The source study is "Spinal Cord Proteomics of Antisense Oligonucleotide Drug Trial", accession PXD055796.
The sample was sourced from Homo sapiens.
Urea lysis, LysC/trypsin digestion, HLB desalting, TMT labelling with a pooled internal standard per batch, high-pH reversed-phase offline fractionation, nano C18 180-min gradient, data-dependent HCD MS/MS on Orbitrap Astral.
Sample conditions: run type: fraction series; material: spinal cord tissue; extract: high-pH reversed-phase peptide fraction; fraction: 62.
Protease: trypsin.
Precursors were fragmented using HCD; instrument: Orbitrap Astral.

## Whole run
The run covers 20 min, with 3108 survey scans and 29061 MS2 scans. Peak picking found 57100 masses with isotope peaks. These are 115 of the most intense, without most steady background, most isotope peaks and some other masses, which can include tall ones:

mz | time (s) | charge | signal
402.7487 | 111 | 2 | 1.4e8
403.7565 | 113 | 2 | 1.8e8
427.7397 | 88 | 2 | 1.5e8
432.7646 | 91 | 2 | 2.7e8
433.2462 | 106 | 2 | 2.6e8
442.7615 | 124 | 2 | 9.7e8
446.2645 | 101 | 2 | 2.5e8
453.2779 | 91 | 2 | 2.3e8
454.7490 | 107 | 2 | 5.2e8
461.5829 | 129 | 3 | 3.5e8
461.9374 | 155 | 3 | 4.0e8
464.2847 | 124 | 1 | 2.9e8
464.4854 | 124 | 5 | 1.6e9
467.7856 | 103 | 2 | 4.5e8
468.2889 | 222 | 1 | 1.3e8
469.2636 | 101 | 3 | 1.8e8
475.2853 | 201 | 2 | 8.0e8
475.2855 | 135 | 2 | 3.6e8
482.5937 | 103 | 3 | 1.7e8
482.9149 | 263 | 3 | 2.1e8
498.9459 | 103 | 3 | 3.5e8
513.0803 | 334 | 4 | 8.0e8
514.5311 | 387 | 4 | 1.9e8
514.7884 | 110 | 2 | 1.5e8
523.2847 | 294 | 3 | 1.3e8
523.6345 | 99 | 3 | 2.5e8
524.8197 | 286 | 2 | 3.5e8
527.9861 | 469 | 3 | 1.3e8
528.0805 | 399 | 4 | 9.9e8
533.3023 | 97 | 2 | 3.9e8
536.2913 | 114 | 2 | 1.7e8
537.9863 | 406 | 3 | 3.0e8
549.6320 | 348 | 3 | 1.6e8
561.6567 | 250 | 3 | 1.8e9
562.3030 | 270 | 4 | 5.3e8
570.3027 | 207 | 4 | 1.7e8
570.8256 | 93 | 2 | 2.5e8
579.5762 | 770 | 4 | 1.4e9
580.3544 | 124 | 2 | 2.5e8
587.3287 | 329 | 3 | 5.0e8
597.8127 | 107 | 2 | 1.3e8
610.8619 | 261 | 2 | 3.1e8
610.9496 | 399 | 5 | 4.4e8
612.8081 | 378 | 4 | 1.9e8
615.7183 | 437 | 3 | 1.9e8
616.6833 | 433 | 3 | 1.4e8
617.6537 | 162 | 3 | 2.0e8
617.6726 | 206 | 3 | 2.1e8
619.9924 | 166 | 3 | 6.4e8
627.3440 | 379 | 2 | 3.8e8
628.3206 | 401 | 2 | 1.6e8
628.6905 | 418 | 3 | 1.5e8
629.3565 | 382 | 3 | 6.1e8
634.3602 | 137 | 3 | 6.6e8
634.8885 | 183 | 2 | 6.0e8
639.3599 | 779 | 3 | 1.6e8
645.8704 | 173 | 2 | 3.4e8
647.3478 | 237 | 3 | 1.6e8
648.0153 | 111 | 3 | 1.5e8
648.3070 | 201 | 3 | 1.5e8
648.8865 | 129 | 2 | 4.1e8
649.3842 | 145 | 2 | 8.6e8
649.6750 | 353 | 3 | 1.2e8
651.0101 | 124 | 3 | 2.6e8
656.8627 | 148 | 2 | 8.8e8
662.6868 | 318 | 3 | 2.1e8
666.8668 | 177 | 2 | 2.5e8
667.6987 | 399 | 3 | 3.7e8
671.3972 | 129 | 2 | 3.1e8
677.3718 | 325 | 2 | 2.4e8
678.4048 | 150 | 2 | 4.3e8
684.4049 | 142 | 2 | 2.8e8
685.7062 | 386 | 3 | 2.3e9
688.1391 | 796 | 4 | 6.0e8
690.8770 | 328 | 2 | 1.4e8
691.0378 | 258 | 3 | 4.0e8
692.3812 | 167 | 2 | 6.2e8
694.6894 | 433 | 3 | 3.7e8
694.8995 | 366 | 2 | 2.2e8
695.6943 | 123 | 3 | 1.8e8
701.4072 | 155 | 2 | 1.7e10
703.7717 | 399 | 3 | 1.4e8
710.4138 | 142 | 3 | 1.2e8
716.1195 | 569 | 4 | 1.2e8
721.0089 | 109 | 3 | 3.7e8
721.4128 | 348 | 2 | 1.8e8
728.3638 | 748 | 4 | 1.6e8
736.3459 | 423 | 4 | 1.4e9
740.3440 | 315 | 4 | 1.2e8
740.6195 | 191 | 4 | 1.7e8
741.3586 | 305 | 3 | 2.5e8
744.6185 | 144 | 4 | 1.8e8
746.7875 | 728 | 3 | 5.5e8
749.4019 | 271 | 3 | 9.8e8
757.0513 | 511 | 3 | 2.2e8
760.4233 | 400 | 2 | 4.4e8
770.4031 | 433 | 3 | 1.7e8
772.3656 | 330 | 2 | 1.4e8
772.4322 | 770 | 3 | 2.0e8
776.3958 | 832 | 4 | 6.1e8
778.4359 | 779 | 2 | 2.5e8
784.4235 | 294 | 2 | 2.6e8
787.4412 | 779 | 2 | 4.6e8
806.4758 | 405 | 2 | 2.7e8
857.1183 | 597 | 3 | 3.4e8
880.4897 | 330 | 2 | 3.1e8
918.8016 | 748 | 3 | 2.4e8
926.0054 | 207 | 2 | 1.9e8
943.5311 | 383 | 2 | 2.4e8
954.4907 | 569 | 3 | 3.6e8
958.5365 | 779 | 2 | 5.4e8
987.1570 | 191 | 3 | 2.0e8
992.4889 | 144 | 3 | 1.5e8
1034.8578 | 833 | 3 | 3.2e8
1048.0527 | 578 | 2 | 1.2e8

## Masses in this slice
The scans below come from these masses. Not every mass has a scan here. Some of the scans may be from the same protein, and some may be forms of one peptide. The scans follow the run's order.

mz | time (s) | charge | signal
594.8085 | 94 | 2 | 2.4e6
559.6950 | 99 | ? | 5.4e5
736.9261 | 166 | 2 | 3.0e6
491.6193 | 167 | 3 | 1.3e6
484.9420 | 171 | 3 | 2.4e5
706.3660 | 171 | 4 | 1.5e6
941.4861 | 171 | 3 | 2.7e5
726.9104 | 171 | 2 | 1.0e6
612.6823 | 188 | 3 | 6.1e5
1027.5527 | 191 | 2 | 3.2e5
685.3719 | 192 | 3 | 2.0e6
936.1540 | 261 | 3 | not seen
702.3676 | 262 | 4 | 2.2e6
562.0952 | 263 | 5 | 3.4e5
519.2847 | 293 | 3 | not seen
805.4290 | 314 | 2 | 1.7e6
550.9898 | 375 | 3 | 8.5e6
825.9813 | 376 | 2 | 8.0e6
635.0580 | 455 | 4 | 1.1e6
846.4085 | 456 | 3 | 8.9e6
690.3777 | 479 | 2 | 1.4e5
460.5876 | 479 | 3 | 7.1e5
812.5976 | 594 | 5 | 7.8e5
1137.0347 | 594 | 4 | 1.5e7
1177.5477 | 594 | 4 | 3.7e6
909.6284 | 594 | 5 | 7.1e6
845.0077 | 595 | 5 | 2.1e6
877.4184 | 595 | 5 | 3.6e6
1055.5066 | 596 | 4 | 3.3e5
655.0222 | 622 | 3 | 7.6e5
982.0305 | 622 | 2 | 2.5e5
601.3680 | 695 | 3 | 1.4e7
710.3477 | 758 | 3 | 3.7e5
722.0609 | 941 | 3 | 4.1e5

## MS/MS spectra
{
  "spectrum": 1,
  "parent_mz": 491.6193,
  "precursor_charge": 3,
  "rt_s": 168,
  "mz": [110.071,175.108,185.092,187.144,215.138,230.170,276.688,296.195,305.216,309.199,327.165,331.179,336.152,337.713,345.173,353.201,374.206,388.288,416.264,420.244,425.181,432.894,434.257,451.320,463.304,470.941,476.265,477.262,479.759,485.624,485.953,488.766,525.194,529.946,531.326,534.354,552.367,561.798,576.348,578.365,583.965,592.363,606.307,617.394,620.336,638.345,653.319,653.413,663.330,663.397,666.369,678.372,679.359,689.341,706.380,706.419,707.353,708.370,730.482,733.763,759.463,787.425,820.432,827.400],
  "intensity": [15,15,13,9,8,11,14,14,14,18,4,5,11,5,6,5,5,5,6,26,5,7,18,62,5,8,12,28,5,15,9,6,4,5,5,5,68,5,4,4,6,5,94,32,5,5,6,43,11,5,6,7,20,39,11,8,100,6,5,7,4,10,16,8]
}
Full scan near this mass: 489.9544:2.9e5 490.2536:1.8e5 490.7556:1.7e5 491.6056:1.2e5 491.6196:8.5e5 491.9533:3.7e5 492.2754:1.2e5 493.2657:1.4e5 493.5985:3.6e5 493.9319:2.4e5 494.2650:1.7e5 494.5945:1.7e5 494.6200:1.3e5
Candidates: {"[TMTpro]-DGETLTTK[TMTpro]": "99%"}
Ions assigned: 451.320 y1 +K[TMTpro], 552.367 y2 +T, 276.688 y2²⁺, 653.413 y3 +T, 420.244 b1 +[TMTpro]-D, 477.262 b2 +G, 606.307 b3 +E, 707.353 b4 +T, 820.432 b5 +L, 534.354 y2-H2O, 689.341 b4-H2O, 679.359 a4, 187.144 internal TL-CO, 215.138 internal TL, 305.216 whole tag

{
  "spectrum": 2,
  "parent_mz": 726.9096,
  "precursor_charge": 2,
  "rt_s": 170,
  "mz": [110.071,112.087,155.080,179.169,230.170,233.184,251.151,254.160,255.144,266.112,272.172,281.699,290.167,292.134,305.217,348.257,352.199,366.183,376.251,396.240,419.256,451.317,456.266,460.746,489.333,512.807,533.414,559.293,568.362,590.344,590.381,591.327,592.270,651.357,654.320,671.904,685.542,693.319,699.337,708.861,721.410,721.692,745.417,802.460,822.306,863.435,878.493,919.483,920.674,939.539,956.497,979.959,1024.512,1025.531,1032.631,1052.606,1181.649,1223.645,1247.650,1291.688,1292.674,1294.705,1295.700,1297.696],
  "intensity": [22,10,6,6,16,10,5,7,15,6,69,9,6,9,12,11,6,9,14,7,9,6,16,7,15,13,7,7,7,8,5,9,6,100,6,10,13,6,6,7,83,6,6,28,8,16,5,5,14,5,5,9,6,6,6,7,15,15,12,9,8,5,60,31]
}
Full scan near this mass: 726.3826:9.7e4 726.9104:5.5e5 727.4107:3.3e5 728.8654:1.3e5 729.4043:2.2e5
Candidates: {"[TMTpro]-AITPDHLEPR": "99%"}
Ions assigned: 272.172 y2 +PR, 651.357 y5 +HLE, 863.435 y7 +PD, 376.251 b1 +[TMTpro]-A, 489.333 b2 +I, 590.381 b3 +T, 802.460 b5 +PD, 1052.606 b7 +HL, 1181.649 b8 +E, 591.327 b8²⁺, 254.160 y2-H2O, 255.144 y2-NH3, 348.257 a1, 592.270 internal PDHLE, 110.071 immonium H, 112.087 immonium R-NH3, 305.217 whole tag

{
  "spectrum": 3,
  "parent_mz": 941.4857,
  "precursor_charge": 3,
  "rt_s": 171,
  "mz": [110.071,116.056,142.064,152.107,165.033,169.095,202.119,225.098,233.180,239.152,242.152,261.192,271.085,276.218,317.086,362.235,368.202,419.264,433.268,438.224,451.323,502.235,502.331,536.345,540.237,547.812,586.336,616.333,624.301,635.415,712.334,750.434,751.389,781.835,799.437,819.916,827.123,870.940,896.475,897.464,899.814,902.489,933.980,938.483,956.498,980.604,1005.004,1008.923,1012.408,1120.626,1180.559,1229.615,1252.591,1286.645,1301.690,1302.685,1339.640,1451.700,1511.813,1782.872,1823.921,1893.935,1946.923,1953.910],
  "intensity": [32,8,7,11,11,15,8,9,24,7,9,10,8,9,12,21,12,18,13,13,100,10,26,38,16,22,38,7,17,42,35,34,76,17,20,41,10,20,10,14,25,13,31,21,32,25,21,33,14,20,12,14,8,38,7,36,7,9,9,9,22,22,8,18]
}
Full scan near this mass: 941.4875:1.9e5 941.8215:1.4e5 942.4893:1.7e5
Candidates: {"[TMTpro]-NK[TMTpro]EDQYDHLDAADM[Oxidation]TK[TMTpro]": "90%"}
Ions assigned: 451.323 y1 +K[TMTpro], 956.498 y6, 419.264 b1 +[TMTpro]-N, 980.604 b3 +K[TMTpro]E, 751.389 b7²⁺, 819.916 b8²⁺ +H, 933.980 b10²⁺ +LD, 1005.004 b12²⁺ +AA, 750.434 y4-CH4SO, 938.483 y6-H2O, 1953.910 y14-H2O, 110.071 immonium H

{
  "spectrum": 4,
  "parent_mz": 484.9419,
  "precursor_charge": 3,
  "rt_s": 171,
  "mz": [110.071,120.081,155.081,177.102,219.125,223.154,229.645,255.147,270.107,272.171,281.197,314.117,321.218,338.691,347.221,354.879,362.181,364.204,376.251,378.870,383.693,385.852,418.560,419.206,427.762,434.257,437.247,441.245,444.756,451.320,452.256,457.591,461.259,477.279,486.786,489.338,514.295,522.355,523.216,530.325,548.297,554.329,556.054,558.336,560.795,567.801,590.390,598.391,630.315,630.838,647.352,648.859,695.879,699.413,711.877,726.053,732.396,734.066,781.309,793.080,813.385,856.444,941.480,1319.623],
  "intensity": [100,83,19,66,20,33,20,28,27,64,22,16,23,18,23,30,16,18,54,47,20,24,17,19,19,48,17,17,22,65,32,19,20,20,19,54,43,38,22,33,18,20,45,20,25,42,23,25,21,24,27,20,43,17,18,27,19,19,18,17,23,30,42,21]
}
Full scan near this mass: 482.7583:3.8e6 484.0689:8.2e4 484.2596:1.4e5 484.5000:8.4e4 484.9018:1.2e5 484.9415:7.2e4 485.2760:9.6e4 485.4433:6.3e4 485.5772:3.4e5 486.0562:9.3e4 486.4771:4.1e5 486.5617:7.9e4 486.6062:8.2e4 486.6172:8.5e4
The same neutral mass as scan 2, at another charge and at about the same time. Recurring here: scan 2's b1, b2, b3 and y2.
Candidates: {"[TMTpro]-AITPDHLEPR": "98%"}
Ions assigned: 272.171 y2 +PR, 514.295 y4 +LE, 383.693 y6²⁺ +DH, 376.251 b1 +[TMTpro]-A, 489.338 b2 +I, 590.390 b3 +T, 255.147 y2-NH3, 461.259 b6-H2O²⁺, 630.838 b9-H2O²⁺, 110.071 immonium H

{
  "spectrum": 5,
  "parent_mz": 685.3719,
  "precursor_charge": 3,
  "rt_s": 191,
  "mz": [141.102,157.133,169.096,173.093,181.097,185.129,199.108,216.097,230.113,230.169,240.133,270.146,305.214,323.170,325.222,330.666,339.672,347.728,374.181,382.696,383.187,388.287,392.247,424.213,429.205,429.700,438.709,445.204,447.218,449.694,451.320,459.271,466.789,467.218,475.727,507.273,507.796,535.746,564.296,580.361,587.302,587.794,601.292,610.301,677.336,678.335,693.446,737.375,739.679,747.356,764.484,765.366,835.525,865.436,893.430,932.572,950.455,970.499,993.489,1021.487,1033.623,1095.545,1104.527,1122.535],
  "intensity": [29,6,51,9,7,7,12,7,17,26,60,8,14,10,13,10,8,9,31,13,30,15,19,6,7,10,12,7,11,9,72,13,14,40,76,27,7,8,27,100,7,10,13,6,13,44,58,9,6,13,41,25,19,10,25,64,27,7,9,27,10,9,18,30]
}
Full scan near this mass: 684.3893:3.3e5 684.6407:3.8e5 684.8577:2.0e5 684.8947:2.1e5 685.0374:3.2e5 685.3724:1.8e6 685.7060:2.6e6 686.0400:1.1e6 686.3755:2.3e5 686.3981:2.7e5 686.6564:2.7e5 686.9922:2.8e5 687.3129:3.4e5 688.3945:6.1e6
Candidates: {"[TMTpro]-SDGNSQGATPAAIEK[TMTpro]": "99%"}
Ions assigned: 451.320 y1 +K[TMTpro], 580.361 y2 +E, 693.446 y3 +I, 764.484 y4 +A, 835.525 y5 +A, 932.572 y6 +P, 466.789 y6²⁺, 1033.623 y7 +T, 392.247 b1 +[TMTpro]-S, 507.273 b2 +D, 564.296 b3 +G, 678.335 b4 +N, 765.366 b5 +S, 893.430 b6 +Q, 950.455 b7 +G, 1021.487 b8 +A, 1122.535 b9 +T, 747.356 b5-H2O, 1104.527 b9-H2O, 737.375 a5, 865.436 a6, 993.489 a8, 141.102 internal PA-CO, 157.133 internal AI-CO, 169.096 internal PA, 173.093 internal AT, 181.097 internal TP-H2O, 185.129 internal AI, 199.108 internal TP, 216.097 internal SQ, 230.113 internal GAT, 240.133 internal PAA, 270.146 internal ATP, 305.214 whole tag

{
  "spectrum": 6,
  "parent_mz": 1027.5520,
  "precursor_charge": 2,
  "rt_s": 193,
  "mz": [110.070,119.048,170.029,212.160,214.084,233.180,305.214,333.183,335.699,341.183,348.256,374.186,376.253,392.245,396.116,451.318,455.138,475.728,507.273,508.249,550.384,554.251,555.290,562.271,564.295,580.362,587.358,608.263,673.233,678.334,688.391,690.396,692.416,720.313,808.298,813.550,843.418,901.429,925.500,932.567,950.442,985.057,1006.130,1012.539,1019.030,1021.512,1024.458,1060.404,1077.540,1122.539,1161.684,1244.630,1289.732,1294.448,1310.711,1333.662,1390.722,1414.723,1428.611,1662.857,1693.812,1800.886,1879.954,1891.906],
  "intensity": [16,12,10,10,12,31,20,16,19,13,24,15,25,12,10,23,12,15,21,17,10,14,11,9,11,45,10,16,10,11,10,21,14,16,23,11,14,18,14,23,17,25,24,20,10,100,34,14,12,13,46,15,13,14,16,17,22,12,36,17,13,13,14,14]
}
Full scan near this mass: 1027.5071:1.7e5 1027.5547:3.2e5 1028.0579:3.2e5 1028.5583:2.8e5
The same neutral mass as scan 5, at another charge and at about the same time. Shared peaks include that scan's b2, b3, b4, b7, b9, y1, y2 and y6.
Candidates: {"[TMTpro]-SDGNSQGATPAAIEK[TMTpro]": "99%"}
Ions assigned: 451.318 y1 +K[TMTpro], 580.362 y2 +E, 932.567 y6, 1161.684 y9 +GAT, 1289.732 y10 +Q, 1662.857 y14, 392.245 b1 +[TMTpro]-S, 507.273 b2 +D, 564.295 b3 +G, 678.334 b4 +N, 950.442 b7 +SQG, 1122.539 b9 +AT, 1019.030 precursor-NH3²⁺, 341.183 internal ATPA, 305.214 whole tag

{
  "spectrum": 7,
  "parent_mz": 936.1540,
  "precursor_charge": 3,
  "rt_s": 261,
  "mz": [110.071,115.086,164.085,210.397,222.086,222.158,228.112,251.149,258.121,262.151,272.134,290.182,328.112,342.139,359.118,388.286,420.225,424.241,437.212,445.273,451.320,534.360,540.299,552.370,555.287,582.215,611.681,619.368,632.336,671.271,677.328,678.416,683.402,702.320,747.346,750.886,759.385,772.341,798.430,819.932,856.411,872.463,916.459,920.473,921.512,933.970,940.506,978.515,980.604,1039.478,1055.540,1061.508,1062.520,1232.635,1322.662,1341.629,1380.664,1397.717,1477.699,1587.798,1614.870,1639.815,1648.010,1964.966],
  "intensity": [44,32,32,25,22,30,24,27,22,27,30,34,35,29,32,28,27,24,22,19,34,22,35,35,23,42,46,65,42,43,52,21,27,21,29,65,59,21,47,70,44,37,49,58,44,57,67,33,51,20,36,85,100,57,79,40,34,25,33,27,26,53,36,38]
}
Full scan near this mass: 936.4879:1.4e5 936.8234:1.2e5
Relative to scan 3, the neutral mass is about 16.00 Da lighter. Shared peaks include scan 3's b3, b8²⁺, b10²⁺ and y1. Shifted by that mass: scan 3's y6 to 940.506.
Candidates: {"[TMTpro]-NK[TMTpro]EDQYDHLDAADMTK[TMTpro]": "99%"}
Ions assigned: 451.320 y1 +K[TMTpro], 552.370 y2 +T, 683.402 y3 +M, 798.430 y4 +D, 940.506 y6 +AA, 1055.540 y7 +D, 856.411 y12²⁺, 980.604 b3 +[TMTpro]-NK[TMTpro]E, 819.932 b8²⁺, 933.970 b10²⁺ +LD, 1062.520 b13²⁺ +AAD, 534.360 y2-H2O, 437.212 internal HLDA, 110.071 immonium H

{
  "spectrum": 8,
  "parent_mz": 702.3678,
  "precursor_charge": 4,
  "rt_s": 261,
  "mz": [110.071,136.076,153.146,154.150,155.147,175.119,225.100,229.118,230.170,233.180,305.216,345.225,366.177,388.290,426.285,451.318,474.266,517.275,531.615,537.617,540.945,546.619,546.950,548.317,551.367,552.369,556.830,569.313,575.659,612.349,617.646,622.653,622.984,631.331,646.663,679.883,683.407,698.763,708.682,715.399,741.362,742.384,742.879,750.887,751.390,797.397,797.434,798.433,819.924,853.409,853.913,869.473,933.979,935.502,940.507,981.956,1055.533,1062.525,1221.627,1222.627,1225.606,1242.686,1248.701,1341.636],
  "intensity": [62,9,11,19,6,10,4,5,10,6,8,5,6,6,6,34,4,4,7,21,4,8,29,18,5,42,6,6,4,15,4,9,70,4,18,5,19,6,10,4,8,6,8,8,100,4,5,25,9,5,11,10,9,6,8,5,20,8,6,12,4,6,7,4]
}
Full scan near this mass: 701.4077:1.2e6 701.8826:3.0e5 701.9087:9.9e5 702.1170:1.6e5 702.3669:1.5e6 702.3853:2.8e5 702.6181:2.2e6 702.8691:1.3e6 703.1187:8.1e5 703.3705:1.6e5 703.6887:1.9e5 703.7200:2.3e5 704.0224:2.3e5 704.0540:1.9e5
Same neutral mass as scan 7, in a different charge state and at about the same time. Shared peaks include that scan's b10²⁺, b13²⁺, y1, y2, y3, y4, y6 and y7.
Candidates: {"[TMTpro]-NK[TMTpro]EDQYDHLDAADMTK[TMTpro]": "99%"}
Ions assigned: 451.318 y1 +K[TMTpro], 552.369 y2 +T, 683.407 y3 +M, 798.433 y4 +D, 869.473 y5 +A, 940.507 y6 +A, 1055.533 y7 +D, 426.285 b2²⁺ +[TMTpro]-NK[TMTpro], 548.317 b4²⁺ +ED, 612.349 b5²⁺ +Q, 751.390 b7²⁺ +YD, 819.924 b8²⁺ +H, 546.950 b8³⁺, 933.979 b10²⁺ +LD, 622.984 b10³⁺, 646.663 b11³⁺ +A, 1062.525 b13²⁺ +AD, 708.682 b13³⁺, 742.384 b7-H2O²⁺, 742.879 b7-NH3²⁺, 229.118 internal LD, 366.177 internal DHL, 110.071 immonium H, 136.076 immonium Y, 305.216 whole tag

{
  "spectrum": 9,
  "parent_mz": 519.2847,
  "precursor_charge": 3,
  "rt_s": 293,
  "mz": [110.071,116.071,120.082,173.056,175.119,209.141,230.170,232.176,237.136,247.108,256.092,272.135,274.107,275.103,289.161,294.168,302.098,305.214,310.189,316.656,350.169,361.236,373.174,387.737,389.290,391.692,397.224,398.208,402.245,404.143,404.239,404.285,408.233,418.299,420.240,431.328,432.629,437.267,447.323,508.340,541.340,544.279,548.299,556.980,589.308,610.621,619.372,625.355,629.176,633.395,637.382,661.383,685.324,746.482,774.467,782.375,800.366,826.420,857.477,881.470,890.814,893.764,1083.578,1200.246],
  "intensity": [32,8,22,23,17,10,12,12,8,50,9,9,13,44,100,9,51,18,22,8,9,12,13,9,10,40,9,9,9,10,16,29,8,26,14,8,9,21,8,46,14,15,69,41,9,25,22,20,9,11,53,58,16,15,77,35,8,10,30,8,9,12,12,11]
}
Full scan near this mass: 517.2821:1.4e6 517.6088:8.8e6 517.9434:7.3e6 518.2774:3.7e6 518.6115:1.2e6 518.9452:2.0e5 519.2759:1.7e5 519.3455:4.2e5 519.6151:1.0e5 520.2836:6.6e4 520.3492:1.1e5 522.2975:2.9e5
Candidates: {"[TMTpro]-DQLLPPSPN[Deamidated]NR": "98%"}
Ions assigned: 175.119 y1 +R, 289.161 y2 +N, 685.324 y6, 782.375 y7 +P, 391.692 y7²⁺, 420.240 b1 +[TMTpro]-D, 548.299 b2 +Q, 661.383 b3 +L, 774.467 b4 +L, 272.135 y2-NH3, 305.214 whole tag

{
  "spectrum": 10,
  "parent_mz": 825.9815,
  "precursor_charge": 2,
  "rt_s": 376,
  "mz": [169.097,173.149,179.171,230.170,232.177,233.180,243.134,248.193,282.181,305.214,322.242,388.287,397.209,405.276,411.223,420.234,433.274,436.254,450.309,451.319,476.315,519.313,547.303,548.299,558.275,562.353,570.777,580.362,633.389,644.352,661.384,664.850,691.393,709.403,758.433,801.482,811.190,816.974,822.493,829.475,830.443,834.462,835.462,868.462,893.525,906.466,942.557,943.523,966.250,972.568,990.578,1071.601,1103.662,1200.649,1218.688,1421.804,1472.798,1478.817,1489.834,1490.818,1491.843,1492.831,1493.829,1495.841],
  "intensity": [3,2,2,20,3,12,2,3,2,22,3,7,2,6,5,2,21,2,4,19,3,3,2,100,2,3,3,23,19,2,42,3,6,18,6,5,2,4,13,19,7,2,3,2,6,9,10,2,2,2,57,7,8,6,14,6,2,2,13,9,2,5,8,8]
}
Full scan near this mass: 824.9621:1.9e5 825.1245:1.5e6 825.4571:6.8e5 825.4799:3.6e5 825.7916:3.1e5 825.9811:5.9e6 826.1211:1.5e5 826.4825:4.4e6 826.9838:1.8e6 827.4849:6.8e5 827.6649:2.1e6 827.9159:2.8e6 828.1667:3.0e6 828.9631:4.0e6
Candidates: {"[TMTpro]-QDLPALEEK[TMTpro]": "99%"}
Ions assigned: 451.319 y1 +K[TMTpro], 580.362 y2 +E, 709.403 y3 +E, 822.493 y4 +L, 893.525 y5 +A, 990.578 y6 +P, 1103.662 y7 +L, 1218.688 y8 +D, 433.274 b1 +[TMTpro]-Q, 548.299 b2 +D, 661.384 b3 +L, 758.433 b4 +P, 829.475 b5 +A, 942.557 b6 +L, 1071.601 b7 +E, 1200.649 b8 +E, 562.353 y2-H2O, 691.393 y3-H2O, 972.568 y6-H2O, 644.352 b3-NH3, 405.276 a1, 633.389 a3, 801.482 a5, 816.974 precursor-H2O²⁺, 169.097 internal PA, 243.134 internal LE, 282.181 internal LPA, 397.209 internal DLPA, 411.223 internal PALE, 305.214 whole tag

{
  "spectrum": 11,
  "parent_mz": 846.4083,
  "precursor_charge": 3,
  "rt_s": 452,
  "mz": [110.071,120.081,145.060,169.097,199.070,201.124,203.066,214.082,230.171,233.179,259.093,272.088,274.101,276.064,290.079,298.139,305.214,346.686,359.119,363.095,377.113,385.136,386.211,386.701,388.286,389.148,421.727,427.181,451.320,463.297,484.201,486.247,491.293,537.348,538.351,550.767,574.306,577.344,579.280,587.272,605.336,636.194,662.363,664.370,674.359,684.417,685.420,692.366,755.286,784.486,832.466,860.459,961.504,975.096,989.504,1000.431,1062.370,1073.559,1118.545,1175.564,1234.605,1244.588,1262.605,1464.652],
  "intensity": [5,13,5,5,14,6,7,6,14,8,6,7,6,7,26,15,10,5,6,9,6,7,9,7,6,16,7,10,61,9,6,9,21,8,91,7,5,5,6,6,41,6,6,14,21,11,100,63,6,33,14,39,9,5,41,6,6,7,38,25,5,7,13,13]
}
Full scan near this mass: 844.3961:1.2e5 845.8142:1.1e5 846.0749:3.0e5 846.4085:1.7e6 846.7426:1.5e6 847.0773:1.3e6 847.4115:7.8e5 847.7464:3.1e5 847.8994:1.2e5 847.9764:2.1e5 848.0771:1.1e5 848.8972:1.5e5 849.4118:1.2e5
Candidates: {"[TMTpro]-WNSPAEEGSSDC[Carbamidomethyl]EVFSK[TMTpro]": "99%"}
Ions assigned: 451.320 y1 +K[TMTpro], 538.351 y2 +S, 685.420 y3 +F, 784.486 y4 +V, 1073.559 y6 +C[Carbamidomethyl]E, 491.293 b1 +[TMTpro]-W, 605.336 b2 +N, 692.366 b3 +S, 860.459 b5 +PA, 989.504 b6 +E, 1118.545 b7 +E, 1175.564 b8 +G, 1262.605 b9 +S, 1464.652 b11 +SD, 674.359 b3-H2O, 1244.588 b9-H2O, 463.297 a1, 577.344 a2, 664.370 a3, 832.466 a5, 961.504 a6, 1234.605 a9, 145.060 internal GS, 169.097 internal PA, 203.066 internal SD, 259.093 internal EE, 274.101 internal EGS, 276.064 internal DC[Carbamidomethyl], 290.079 internal C[Carbamidomethyl]E, 298.139 internal PAE, 363.095 internal SDC[Carbamidomethyl], 389.148 internal C[Carbamidomethyl]EV, 427.181 internal PAEE, 484.201 internal PAEEG, 120.081 immonium F, 305.214 whole tag

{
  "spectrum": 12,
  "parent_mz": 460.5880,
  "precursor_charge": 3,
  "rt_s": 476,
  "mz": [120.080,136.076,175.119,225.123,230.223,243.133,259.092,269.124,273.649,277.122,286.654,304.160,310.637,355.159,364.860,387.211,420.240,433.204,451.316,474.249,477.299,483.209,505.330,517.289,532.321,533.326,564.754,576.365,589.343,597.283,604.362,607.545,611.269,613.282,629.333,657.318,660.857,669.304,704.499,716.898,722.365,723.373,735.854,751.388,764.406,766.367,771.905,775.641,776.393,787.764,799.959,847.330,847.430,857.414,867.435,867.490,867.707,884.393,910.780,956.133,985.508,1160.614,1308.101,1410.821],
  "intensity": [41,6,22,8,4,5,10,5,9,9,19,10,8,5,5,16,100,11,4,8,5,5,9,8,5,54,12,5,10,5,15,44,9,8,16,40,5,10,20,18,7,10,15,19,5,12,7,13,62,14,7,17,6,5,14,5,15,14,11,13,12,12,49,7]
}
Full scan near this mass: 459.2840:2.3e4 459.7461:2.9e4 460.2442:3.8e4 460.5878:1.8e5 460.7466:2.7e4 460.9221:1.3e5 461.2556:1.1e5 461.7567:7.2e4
Candidates: {"[TMTpro]-DLAFEVPER": "98%"}
Ions assigned: 175.119 y1 +R, 304.160 y2 +E, 776.393 y6, 847.430 y7 +A, 420.240 b1 +[TMTpro]-D, 533.326 b2 +L, 604.362 b3 +A, 505.330 a2, 576.365 a3, 120.080 immonium F

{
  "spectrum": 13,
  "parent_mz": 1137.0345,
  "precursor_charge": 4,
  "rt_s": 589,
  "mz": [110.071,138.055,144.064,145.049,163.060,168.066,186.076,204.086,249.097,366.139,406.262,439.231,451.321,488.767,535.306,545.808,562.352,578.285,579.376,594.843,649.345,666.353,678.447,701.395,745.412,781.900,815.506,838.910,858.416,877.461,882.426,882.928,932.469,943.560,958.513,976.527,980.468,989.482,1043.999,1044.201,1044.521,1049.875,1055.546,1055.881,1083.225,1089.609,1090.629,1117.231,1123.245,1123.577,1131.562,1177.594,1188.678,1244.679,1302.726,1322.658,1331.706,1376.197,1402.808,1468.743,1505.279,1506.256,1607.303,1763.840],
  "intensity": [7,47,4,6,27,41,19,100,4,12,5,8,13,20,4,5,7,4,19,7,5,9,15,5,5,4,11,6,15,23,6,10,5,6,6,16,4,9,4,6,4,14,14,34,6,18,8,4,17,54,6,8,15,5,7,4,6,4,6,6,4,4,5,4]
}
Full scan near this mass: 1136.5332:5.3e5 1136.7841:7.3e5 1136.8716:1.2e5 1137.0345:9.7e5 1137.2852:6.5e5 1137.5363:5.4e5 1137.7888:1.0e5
Candidates: {"[TMTpro]-TENLDVIVN[Glycan:HexNAc2Hex6]VSDTESWDQHVQK[TMTpro] selected as M+2": "90%"}
Ions assigned: 451.321 y1 +K[TMTpro], 579.376 y2 +Q, 678.447 y3 +V, 815.506 y4 +H, 943.560 y5 +Q, 1244.679 y7 +WD, 1331.706 y8 +S, 666.353 y8²⁺, 838.910 y11²⁺ +DTE, 1763.840 y12 +S, 882.426 y12²⁺, 406.262 b1 +[TMTpro]-T, 535.306 b2 +E, 649.345 b3 +N, 877.461 b5 +LD, 976.527 b6 +V, 1089.609 b7 +I, 1188.678 b8 +V, 1302.726 b9 +N, 562.352 y2-NH3, 980.468 y14-NH3²⁺, 745.412 b4-NH3, 958.513 b6-H2O, 138.055 HexNAc fragment, 144.064 HexNAc fragment, 168.066 HexNAc-2H2O, 186.076 HexNAc-H2O, 204.086 HexNAc, 366.139 HexHexNAc, 1055.546 Y0³⁺, 1123.245 Y1³⁺, 110.071 immonium H, 882.928 y12²⁺ 13C, 1055.881 Y0³⁺ 13C, 1123.577 Y1³⁺ 13C

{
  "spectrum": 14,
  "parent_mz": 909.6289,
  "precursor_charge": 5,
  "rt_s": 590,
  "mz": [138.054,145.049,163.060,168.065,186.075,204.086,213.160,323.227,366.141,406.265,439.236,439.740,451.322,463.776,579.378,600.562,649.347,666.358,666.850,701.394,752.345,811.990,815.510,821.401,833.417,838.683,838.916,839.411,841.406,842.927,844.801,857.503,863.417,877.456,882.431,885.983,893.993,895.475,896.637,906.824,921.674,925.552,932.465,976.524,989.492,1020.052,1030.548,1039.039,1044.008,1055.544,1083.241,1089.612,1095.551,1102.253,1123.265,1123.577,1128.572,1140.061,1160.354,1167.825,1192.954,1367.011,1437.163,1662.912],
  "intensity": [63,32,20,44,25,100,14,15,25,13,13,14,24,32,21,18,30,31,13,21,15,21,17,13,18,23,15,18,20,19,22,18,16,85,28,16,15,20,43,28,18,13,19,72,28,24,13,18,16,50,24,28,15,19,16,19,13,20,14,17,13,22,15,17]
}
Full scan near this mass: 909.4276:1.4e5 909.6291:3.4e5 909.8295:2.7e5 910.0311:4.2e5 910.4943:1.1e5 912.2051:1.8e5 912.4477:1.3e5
Candidates: unassigned

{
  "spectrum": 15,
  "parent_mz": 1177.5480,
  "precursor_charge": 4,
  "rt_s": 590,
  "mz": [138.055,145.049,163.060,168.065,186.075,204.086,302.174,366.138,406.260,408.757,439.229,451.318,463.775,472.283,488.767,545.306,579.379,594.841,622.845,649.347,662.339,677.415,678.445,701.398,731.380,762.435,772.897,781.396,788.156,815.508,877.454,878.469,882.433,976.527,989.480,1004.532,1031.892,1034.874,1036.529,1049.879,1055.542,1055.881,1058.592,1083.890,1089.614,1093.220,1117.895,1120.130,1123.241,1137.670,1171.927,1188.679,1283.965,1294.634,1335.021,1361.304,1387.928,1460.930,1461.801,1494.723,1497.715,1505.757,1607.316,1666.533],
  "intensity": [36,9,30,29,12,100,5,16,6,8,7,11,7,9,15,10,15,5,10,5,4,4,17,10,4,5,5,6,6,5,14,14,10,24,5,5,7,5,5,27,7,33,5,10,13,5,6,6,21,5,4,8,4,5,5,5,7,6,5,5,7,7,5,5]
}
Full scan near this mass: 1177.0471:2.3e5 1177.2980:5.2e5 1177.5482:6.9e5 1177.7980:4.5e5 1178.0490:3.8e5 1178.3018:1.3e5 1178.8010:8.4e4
Candidates: {"[TMTpro]-TENLDVIVNVSDTESWDQHVQK[TMTpro] with an N-glycan of about 1541 Da, composition not settled, taking the precursor as the M+2 isotope peak": "90%"}
Ions assigned: 451.318 y1 +K[TMTpro], 579.379 y2 +Q, 678.445 y3 +V, 815.508 y4 +H, 472.283 y5²⁺ +Q, 1058.592 y6 +D, 622.845 y7²⁺ +W, 781.396 y10²⁺ +TES, 882.433 y12²⁺ +SD, 406.260 b1 +[TMTpro]-T, 649.347 b3 +EN, 762.435 b4 +L, 877.454 b5 +D, 976.527 b6 +V, 1089.614 b7 +I, 1188.679 b8 +V, 463.775 y5-NH3²⁺, 772.897 y10-NH3²⁺, 138.055 HexNAc fragment, 168.065 HexNAc-2H2O, 186.075 HexNAc-H2O, 204.086 HexNAc, 366.138 HexHexNAc, 1055.542 Y0³⁺, 1123.241 Y1³⁺

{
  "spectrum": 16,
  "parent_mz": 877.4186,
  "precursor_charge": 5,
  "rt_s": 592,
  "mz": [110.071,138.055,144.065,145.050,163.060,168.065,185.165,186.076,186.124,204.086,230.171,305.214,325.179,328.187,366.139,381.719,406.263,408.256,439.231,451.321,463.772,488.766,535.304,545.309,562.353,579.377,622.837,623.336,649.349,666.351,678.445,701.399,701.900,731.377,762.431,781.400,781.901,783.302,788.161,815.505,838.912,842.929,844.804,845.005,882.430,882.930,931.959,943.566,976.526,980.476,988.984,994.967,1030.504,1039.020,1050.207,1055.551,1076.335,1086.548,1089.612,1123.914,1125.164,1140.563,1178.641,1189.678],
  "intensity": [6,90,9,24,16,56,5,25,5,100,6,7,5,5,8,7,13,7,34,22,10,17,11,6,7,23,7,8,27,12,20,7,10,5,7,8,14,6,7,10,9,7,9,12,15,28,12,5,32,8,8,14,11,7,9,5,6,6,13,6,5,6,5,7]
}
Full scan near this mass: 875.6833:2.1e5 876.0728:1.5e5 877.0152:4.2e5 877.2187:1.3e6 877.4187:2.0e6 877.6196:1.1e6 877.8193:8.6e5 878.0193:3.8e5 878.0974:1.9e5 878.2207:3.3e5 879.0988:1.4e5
Candidates: no peptide assigned

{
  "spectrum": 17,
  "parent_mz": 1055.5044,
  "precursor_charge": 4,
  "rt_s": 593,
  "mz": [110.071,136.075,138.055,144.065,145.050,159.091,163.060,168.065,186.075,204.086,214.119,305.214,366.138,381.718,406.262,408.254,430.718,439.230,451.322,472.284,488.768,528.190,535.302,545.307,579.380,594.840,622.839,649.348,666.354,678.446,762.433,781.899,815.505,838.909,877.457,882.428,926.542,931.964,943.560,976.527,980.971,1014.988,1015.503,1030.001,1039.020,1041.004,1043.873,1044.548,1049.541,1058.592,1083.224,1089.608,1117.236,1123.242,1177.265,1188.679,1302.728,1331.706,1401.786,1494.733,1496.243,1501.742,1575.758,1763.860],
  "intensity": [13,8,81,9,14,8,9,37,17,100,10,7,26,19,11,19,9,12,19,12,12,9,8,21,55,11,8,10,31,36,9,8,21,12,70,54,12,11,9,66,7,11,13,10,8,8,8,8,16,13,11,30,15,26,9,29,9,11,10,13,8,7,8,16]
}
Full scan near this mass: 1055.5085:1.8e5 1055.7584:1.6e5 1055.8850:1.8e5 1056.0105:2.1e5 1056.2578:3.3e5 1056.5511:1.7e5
Candidates: {"[TMTpro]-TENLDVIVN[Glycan:HexNAc2Hex4]VSDTESWDQHVQK[TMTpro]": "90%"}
Ions assigned: 451.322 y1 +K[TMTpro], 579.380 y2 +Q, 678.446 y3 +V, 815.505 y4 +H, 408.254 y4²⁺, 943.560 y5 +Q, 472.284 y5²⁺, 1058.592 y6 +D, 622.839 y7²⁺ +W, 1331.706 y8 +S, 666.354 y8²⁺, 838.909 y11²⁺ +DTE, 1763.860 y12 +S, 882.428 y12²⁺, 931.964 y13²⁺ +V, 406.262 b1 +[TMTpro]-T, 535.302 b2 +E, 649.348 b3 +N, 762.433 b4 +L, 877.457 b5 +D, 976.527 b6 +V, 1089.608 b7 +I, 1188.679 b8 +V, 1302.728 b9 +N, 1401.786 b10 +V, 926.542 y5-NH3, 1030.001 y15-NH3²⁺, 138.055 HexNAc fragment, 144.065 HexNAc fragment, 168.065 HexNAc-2H2O, 186.075 HexNAc-H2O, 204.086 HexNAc, 366.138 HexHexNAc, 528.190 Hex2HexNAc, 1014.988 Y5⁴⁺, 1123.242 Y1³⁺, 214.119 internal VN, 110.071 immonium H, 159.091 immonium W, 305.214 whole tag

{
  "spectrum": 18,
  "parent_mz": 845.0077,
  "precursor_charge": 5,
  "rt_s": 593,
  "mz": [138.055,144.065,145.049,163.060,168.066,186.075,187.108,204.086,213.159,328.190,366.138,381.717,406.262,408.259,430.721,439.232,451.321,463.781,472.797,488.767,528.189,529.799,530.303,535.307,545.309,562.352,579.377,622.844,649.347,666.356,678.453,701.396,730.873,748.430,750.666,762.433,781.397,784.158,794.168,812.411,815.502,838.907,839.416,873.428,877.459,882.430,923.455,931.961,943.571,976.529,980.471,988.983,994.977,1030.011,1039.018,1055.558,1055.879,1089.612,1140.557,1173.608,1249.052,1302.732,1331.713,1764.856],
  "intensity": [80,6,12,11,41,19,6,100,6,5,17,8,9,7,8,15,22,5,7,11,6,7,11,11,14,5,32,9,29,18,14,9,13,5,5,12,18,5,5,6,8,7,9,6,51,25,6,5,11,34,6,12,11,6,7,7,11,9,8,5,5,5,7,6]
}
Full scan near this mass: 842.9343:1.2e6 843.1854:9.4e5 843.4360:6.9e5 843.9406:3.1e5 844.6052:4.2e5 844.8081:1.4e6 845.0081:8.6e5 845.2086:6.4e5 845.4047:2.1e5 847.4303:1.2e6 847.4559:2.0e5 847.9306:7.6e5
Candidates: no reliable match

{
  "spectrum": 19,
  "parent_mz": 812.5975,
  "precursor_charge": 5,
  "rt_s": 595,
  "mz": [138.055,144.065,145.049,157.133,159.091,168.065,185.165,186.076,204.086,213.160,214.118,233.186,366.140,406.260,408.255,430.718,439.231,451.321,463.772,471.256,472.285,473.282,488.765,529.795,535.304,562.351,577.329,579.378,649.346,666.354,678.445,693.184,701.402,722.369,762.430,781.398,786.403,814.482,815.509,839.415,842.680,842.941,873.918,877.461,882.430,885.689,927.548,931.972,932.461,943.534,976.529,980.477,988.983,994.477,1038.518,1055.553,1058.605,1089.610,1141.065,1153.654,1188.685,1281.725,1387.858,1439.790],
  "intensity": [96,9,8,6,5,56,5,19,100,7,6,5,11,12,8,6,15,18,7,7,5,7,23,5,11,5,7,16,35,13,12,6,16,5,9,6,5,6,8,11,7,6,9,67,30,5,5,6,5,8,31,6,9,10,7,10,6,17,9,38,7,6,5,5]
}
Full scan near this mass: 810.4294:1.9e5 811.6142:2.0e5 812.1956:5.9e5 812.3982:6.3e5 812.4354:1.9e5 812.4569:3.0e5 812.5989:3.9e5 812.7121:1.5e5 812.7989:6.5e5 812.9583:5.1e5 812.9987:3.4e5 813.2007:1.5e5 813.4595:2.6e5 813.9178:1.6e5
Candidates: {"[TMTpro]-TENLDVIVN[Glycan:HexNAc2Hex3]VSDTESWDQHVQK[TMTpro] selected as M+2": "90%"}
Ions assigned: 451.321 y1 +K[TMTpro], 579.378 y2 +Q, 678.445 y3 +V, 815.509 y4 +H, 408.255 y4²⁺, 472.285 y5²⁺ +Q, 529.795 y6²⁺ +D, 666.354 y8²⁺ +SW, 781.398 y10²⁺ +TE, 882.430 y12²⁺ +SD, 931.972 y13²⁺ +V, 988.983 y14²⁺ +N, 1038.518 y15²⁺ +V, 406.260 b1 +[TMTpro]-T, 535.304 b2 +E, 649.346 b3 +N, 762.430 b4 +L, 877.461 b5 +D, 976.529 b6 +V, 1089.610 b7 +I, 1188.685 b8 +V, 562.351 y2-NH3, 463.772 y5-NH3²⁺, 722.369 y9-NH3²⁺, 873.918 y12-NH3²⁺, 980.477 y14-NH3²⁺, 138.055 HexNAc fragment, 144.065 HexNAc fragment, 168.065 HexNAc-2H2O, 186.076 HexNAc-H2O, 204.086 HexNAc, 366.140 HexHexNAc, 842.680 Y1⁴⁺, 1055.553 Y0³⁺, 185.165 internal VI-CO, 213.160 internal VI, 214.118 internal VN, 159.091 immonium W

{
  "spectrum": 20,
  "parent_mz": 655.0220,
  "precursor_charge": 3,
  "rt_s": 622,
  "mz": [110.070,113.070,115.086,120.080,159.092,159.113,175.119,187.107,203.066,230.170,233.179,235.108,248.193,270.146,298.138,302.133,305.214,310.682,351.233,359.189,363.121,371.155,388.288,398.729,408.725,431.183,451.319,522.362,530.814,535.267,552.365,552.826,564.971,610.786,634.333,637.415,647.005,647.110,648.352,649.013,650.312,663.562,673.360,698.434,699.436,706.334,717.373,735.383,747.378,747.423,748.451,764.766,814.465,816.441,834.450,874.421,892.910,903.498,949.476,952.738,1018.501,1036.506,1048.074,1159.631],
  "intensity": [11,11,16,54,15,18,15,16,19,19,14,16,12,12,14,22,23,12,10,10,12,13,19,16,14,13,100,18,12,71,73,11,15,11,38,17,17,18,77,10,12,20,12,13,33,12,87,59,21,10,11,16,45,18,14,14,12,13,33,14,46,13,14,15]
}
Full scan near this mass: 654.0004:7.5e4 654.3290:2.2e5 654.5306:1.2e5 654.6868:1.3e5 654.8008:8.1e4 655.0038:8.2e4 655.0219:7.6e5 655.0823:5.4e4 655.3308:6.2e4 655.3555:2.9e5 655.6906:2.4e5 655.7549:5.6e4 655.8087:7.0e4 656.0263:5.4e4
Candidates: {"[TMTpro]-DDISVDSLDFTK[TMTpro]": "99%"}
Ions assigned: 451.319 y1 +K[TMTpro], 552.365 y2 +T, 699.436 y3 +F, 814.465 y4 +D, 535.267 b2 +[TMTpro]-DD, 648.352 b3 +I, 735.383 b4 +S, 834.450 b5 +V, 949.476 b6 +D, 1036.506 b7 +S, 398.729 y4-H2O²⁺, 717.373 b4-H2O, 816.441 b5-H2O, 1018.501 b7-H2O, 649.013 precursor-H2O³⁺, 159.113 internal SV-CO, 187.107 internal SV, 203.066 internal DS, 302.133 internal SVD, 120.080 immonium F, 305.214 whole tag

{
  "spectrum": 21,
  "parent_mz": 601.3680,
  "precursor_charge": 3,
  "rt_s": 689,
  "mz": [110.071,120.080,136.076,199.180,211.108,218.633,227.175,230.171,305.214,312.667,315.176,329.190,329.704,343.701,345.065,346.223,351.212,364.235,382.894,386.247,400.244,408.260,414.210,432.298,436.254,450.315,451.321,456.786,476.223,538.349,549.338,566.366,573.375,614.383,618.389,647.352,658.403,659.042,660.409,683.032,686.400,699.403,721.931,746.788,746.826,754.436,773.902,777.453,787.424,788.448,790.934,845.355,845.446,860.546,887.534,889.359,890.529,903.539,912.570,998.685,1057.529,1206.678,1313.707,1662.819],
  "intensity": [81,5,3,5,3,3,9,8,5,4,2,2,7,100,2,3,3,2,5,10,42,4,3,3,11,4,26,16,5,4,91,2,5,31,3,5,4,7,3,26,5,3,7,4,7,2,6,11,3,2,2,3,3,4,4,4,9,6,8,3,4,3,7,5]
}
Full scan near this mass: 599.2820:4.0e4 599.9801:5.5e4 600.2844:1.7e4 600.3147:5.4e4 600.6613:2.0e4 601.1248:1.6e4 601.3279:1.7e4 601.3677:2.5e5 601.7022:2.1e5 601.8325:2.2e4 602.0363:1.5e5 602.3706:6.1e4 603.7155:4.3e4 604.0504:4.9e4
Candidates: {"[TMTpro]-MIHILLYYK[TMTpro]": "99%"}
Ions assigned: 451.321 y1 +K[TMTpro], 614.383 y2 +Y, 777.453 y3 +Y, 890.529 y4 +L, 436.254 b1 +[TMTpro]-M, 549.338 b2 +I, 686.400 b3 +H, 343.701 b3²⁺, 400.244 b4²⁺ +I, 912.570 b5 +L, 456.786 b5²⁺, 408.260 a1, 658.403 a3, 199.180 internal IL-CO, 227.175 internal IL, 364.235 internal IHI, 110.071 immonium H, 136.076 immonium Y, 305.214 whole tag

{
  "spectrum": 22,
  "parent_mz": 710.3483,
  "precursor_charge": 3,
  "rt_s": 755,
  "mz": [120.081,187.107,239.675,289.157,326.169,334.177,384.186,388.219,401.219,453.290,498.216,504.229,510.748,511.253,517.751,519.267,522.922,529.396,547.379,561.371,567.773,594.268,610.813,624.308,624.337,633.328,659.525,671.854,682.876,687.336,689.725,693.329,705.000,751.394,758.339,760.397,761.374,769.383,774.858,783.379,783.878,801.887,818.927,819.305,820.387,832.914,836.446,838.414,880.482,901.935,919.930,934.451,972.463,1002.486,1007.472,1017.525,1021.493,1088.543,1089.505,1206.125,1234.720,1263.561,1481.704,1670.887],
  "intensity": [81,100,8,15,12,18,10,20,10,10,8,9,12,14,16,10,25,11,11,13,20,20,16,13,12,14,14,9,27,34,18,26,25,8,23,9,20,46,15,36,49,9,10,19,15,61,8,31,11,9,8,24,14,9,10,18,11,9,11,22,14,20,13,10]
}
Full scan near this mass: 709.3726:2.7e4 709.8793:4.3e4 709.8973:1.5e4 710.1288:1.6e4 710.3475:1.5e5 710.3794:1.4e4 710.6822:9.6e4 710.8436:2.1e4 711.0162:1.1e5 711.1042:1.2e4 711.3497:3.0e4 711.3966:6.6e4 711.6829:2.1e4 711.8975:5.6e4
Candidates: {"[TMTpro]-RDEDAENLGNFVMFPA": "90%"}
Ions assigned: 187.107 y2 +PA, 334.177 y3 +F, 510.748 b6²⁺, 567.773 b7²⁺ +N, 624.308 b8²⁺ +L, 783.379 b11²⁺ +GNF, 832.914 b12²⁺ +V, 1002.486 b6-H2O, 774.858 b11-NH3²⁺, 120.081 immonium F, 511.253 b6²⁺ 13C, 783.878 b11²⁺ 13C

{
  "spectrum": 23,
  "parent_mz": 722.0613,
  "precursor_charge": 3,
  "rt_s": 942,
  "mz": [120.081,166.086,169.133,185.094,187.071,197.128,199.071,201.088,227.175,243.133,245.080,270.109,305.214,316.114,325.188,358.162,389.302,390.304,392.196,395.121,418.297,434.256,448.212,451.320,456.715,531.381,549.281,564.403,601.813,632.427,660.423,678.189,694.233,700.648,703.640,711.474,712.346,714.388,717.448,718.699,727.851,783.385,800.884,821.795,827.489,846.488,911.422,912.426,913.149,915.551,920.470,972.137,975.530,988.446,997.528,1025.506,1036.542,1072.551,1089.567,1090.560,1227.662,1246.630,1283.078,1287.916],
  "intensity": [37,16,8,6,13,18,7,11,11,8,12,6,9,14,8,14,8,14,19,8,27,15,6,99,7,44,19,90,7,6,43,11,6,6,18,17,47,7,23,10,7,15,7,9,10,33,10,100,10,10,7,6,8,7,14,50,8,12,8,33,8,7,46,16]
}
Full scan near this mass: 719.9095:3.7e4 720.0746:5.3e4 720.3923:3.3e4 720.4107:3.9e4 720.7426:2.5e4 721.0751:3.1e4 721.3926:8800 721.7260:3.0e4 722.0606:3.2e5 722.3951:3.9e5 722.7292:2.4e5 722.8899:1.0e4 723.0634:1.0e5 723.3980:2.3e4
Candidates: {"[TMTpro]-EN[Deamidated]YAELLEDAFLK[TMTpro]": "99%"}
Ions assigned: 451.320 y1 +K[TMTpro], 564.403 y2 +L, 711.474 y3 +F, 434.256 b1 +[TMTpro]-E, 549.281 b2 +N[Deamidated], 712.346 b3 +Y, 783.385 b4 +A, 912.426 b5 +E, 1025.506 b6 +L, 187.071 internal DA, 201.088 internal AE, 227.175 internal LL, 243.133 internal EL, 316.114 internal EDA, 358.162 internal LED, 120.081 immonium F, 305.214 whole tag

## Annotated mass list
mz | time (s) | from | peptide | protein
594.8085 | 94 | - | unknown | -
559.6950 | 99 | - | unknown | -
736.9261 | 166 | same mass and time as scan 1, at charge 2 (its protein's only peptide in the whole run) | [TMTpro]-DGETLTTK[TMTpro] | FDX1 (rests on one peptide)
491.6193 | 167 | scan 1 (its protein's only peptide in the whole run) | [TMTpro]-DGETLTTK[TMTpro] | FDX1 (rests on one peptide)
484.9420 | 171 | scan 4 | [TMTpro]-AITPDHLEPR | COL6A1
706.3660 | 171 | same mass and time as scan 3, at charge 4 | [TMTpro]-NK[TMTpro]EDQYDHLDAADM[Oxidation]TK[TMTpro] | HSPA4
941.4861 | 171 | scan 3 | [TMTpro]-NK[TMTpro]EDQYDHLDAADM[Oxidation]TK[TMTpro] | HSPA4
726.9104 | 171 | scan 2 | [TMTpro]-AITPDHLEPR | COL6A1
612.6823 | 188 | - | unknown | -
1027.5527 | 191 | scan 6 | [TMTpro]-SDGNSQGATPAAIEK[TMTpro] | COL6A1
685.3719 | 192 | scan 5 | [TMTpro]-SDGNSQGATPAAIEK[TMTpro] | COL6A1
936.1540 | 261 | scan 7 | [TMTpro]-NK[TMTpro]EDQYDHLDAADMTK[TMTpro] | HSPA4
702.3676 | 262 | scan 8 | [TMTpro]-NK[TMTpro]EDQYDHLDAADMTK[TMTpro] | HSPA4
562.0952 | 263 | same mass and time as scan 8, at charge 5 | [TMTpro]-NK[TMTpro]EDQYDHLDAADMTK[TMTpro] | HSPA4
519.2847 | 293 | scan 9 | [TMTpro]-DQLLPPSPN[Deamidated]NR | COL6A1
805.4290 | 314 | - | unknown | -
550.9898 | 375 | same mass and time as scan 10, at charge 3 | [TMTpro]-QDLPALEEK[TMTpro] | HSPA4
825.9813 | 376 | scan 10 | [TMTpro]-QDLPALEEK[TMTpro] | HSPA4
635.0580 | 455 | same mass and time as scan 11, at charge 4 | [TMTpro]-WNSPAEEGSSDC[Carbamidomethyl]EVFSK[TMTpro] | HSPA4
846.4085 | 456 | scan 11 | [TMTpro]-WNSPAEEGSSDC[Carbamidomethyl]EVFSK[TMTpro] | HSPA4
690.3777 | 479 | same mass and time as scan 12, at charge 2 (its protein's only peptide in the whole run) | [TMTpro]-DLAFEVPER | KANSL3 (rests on one peptide)
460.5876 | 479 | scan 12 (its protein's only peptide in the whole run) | [TMTpro]-DLAFEVPER | KANSL3 (rests on one peptide)
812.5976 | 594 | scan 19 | [TMTpro]-TENLDVIVN[Glycan:HexNAc2Hex3]VSDTESWDQHVQK[TMTpro] selected as M+2 | ATP1B2
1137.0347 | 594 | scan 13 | [TMTpro]-TENLDVIVN[Glycan:HexNAc2Hex6]VSDTESWDQHVQK[TMTpro] selected as M+2 | ATP1B2
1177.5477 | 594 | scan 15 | [TMTpro]-TENLDVIVNVSDTESWDQHVQK[TMTpro], glycosylated (about 1541 Da of glycan, composition uncertain), taking the precursor as the M+2 isotope peak | ATP1B2
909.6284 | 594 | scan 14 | unknown | -
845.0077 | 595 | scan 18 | unknown | -
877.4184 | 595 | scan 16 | unknown | -
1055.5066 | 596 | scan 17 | [TMTpro]-TENLDVIVN[Glycan:HexNAc2Hex4]VSDTESWDQHVQK[TMTpro] | ATP1B2
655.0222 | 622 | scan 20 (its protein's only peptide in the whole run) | [TMTpro]-DDISVDSLDFTK[TMTpro] | PPP2R2C (rests on one peptide)
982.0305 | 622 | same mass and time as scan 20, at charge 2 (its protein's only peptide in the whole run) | [TMTpro]-DDISVDSLDFTK[TMTpro] | PPP2R2C (rests on one peptide)
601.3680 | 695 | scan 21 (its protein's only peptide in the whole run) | [TMTpro]-MIHILLYYK[TMTpro] | PSMD10 (rests on one peptide)
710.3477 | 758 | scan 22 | [TMTpro]-RDEDAENLGNFVMFPA | ATP1B2
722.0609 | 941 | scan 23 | [TMTpro]-EN[Deamidated]YAELLEDAFLK[TMTpro] | COL6A1

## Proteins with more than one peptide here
- Scans 2, 4, 5, 6, 9 and 23: 4 peptides of Collagen alpha-1(VI) chain (COL6A1, P12109). These scans cover residues 190-199, 712-722, 791-803 and 943-957 of its 1028 residues.
- Scans 3, 7, 8, 10 and 11: 3 peptides of Heat shock 70 kDa protein 4 (HSPA4, P34932). These scans cover residues 186-194, 406-422 and 718-733 of its 840 residues.
- Scans 13, 15, 17, 19 and 22: 2 peptides of Sodium/potassium-transporting ATPase subunit beta-2 (ATP1B2, P14415). These scans cover residues 88-109 and 204-219 of its 290 residues.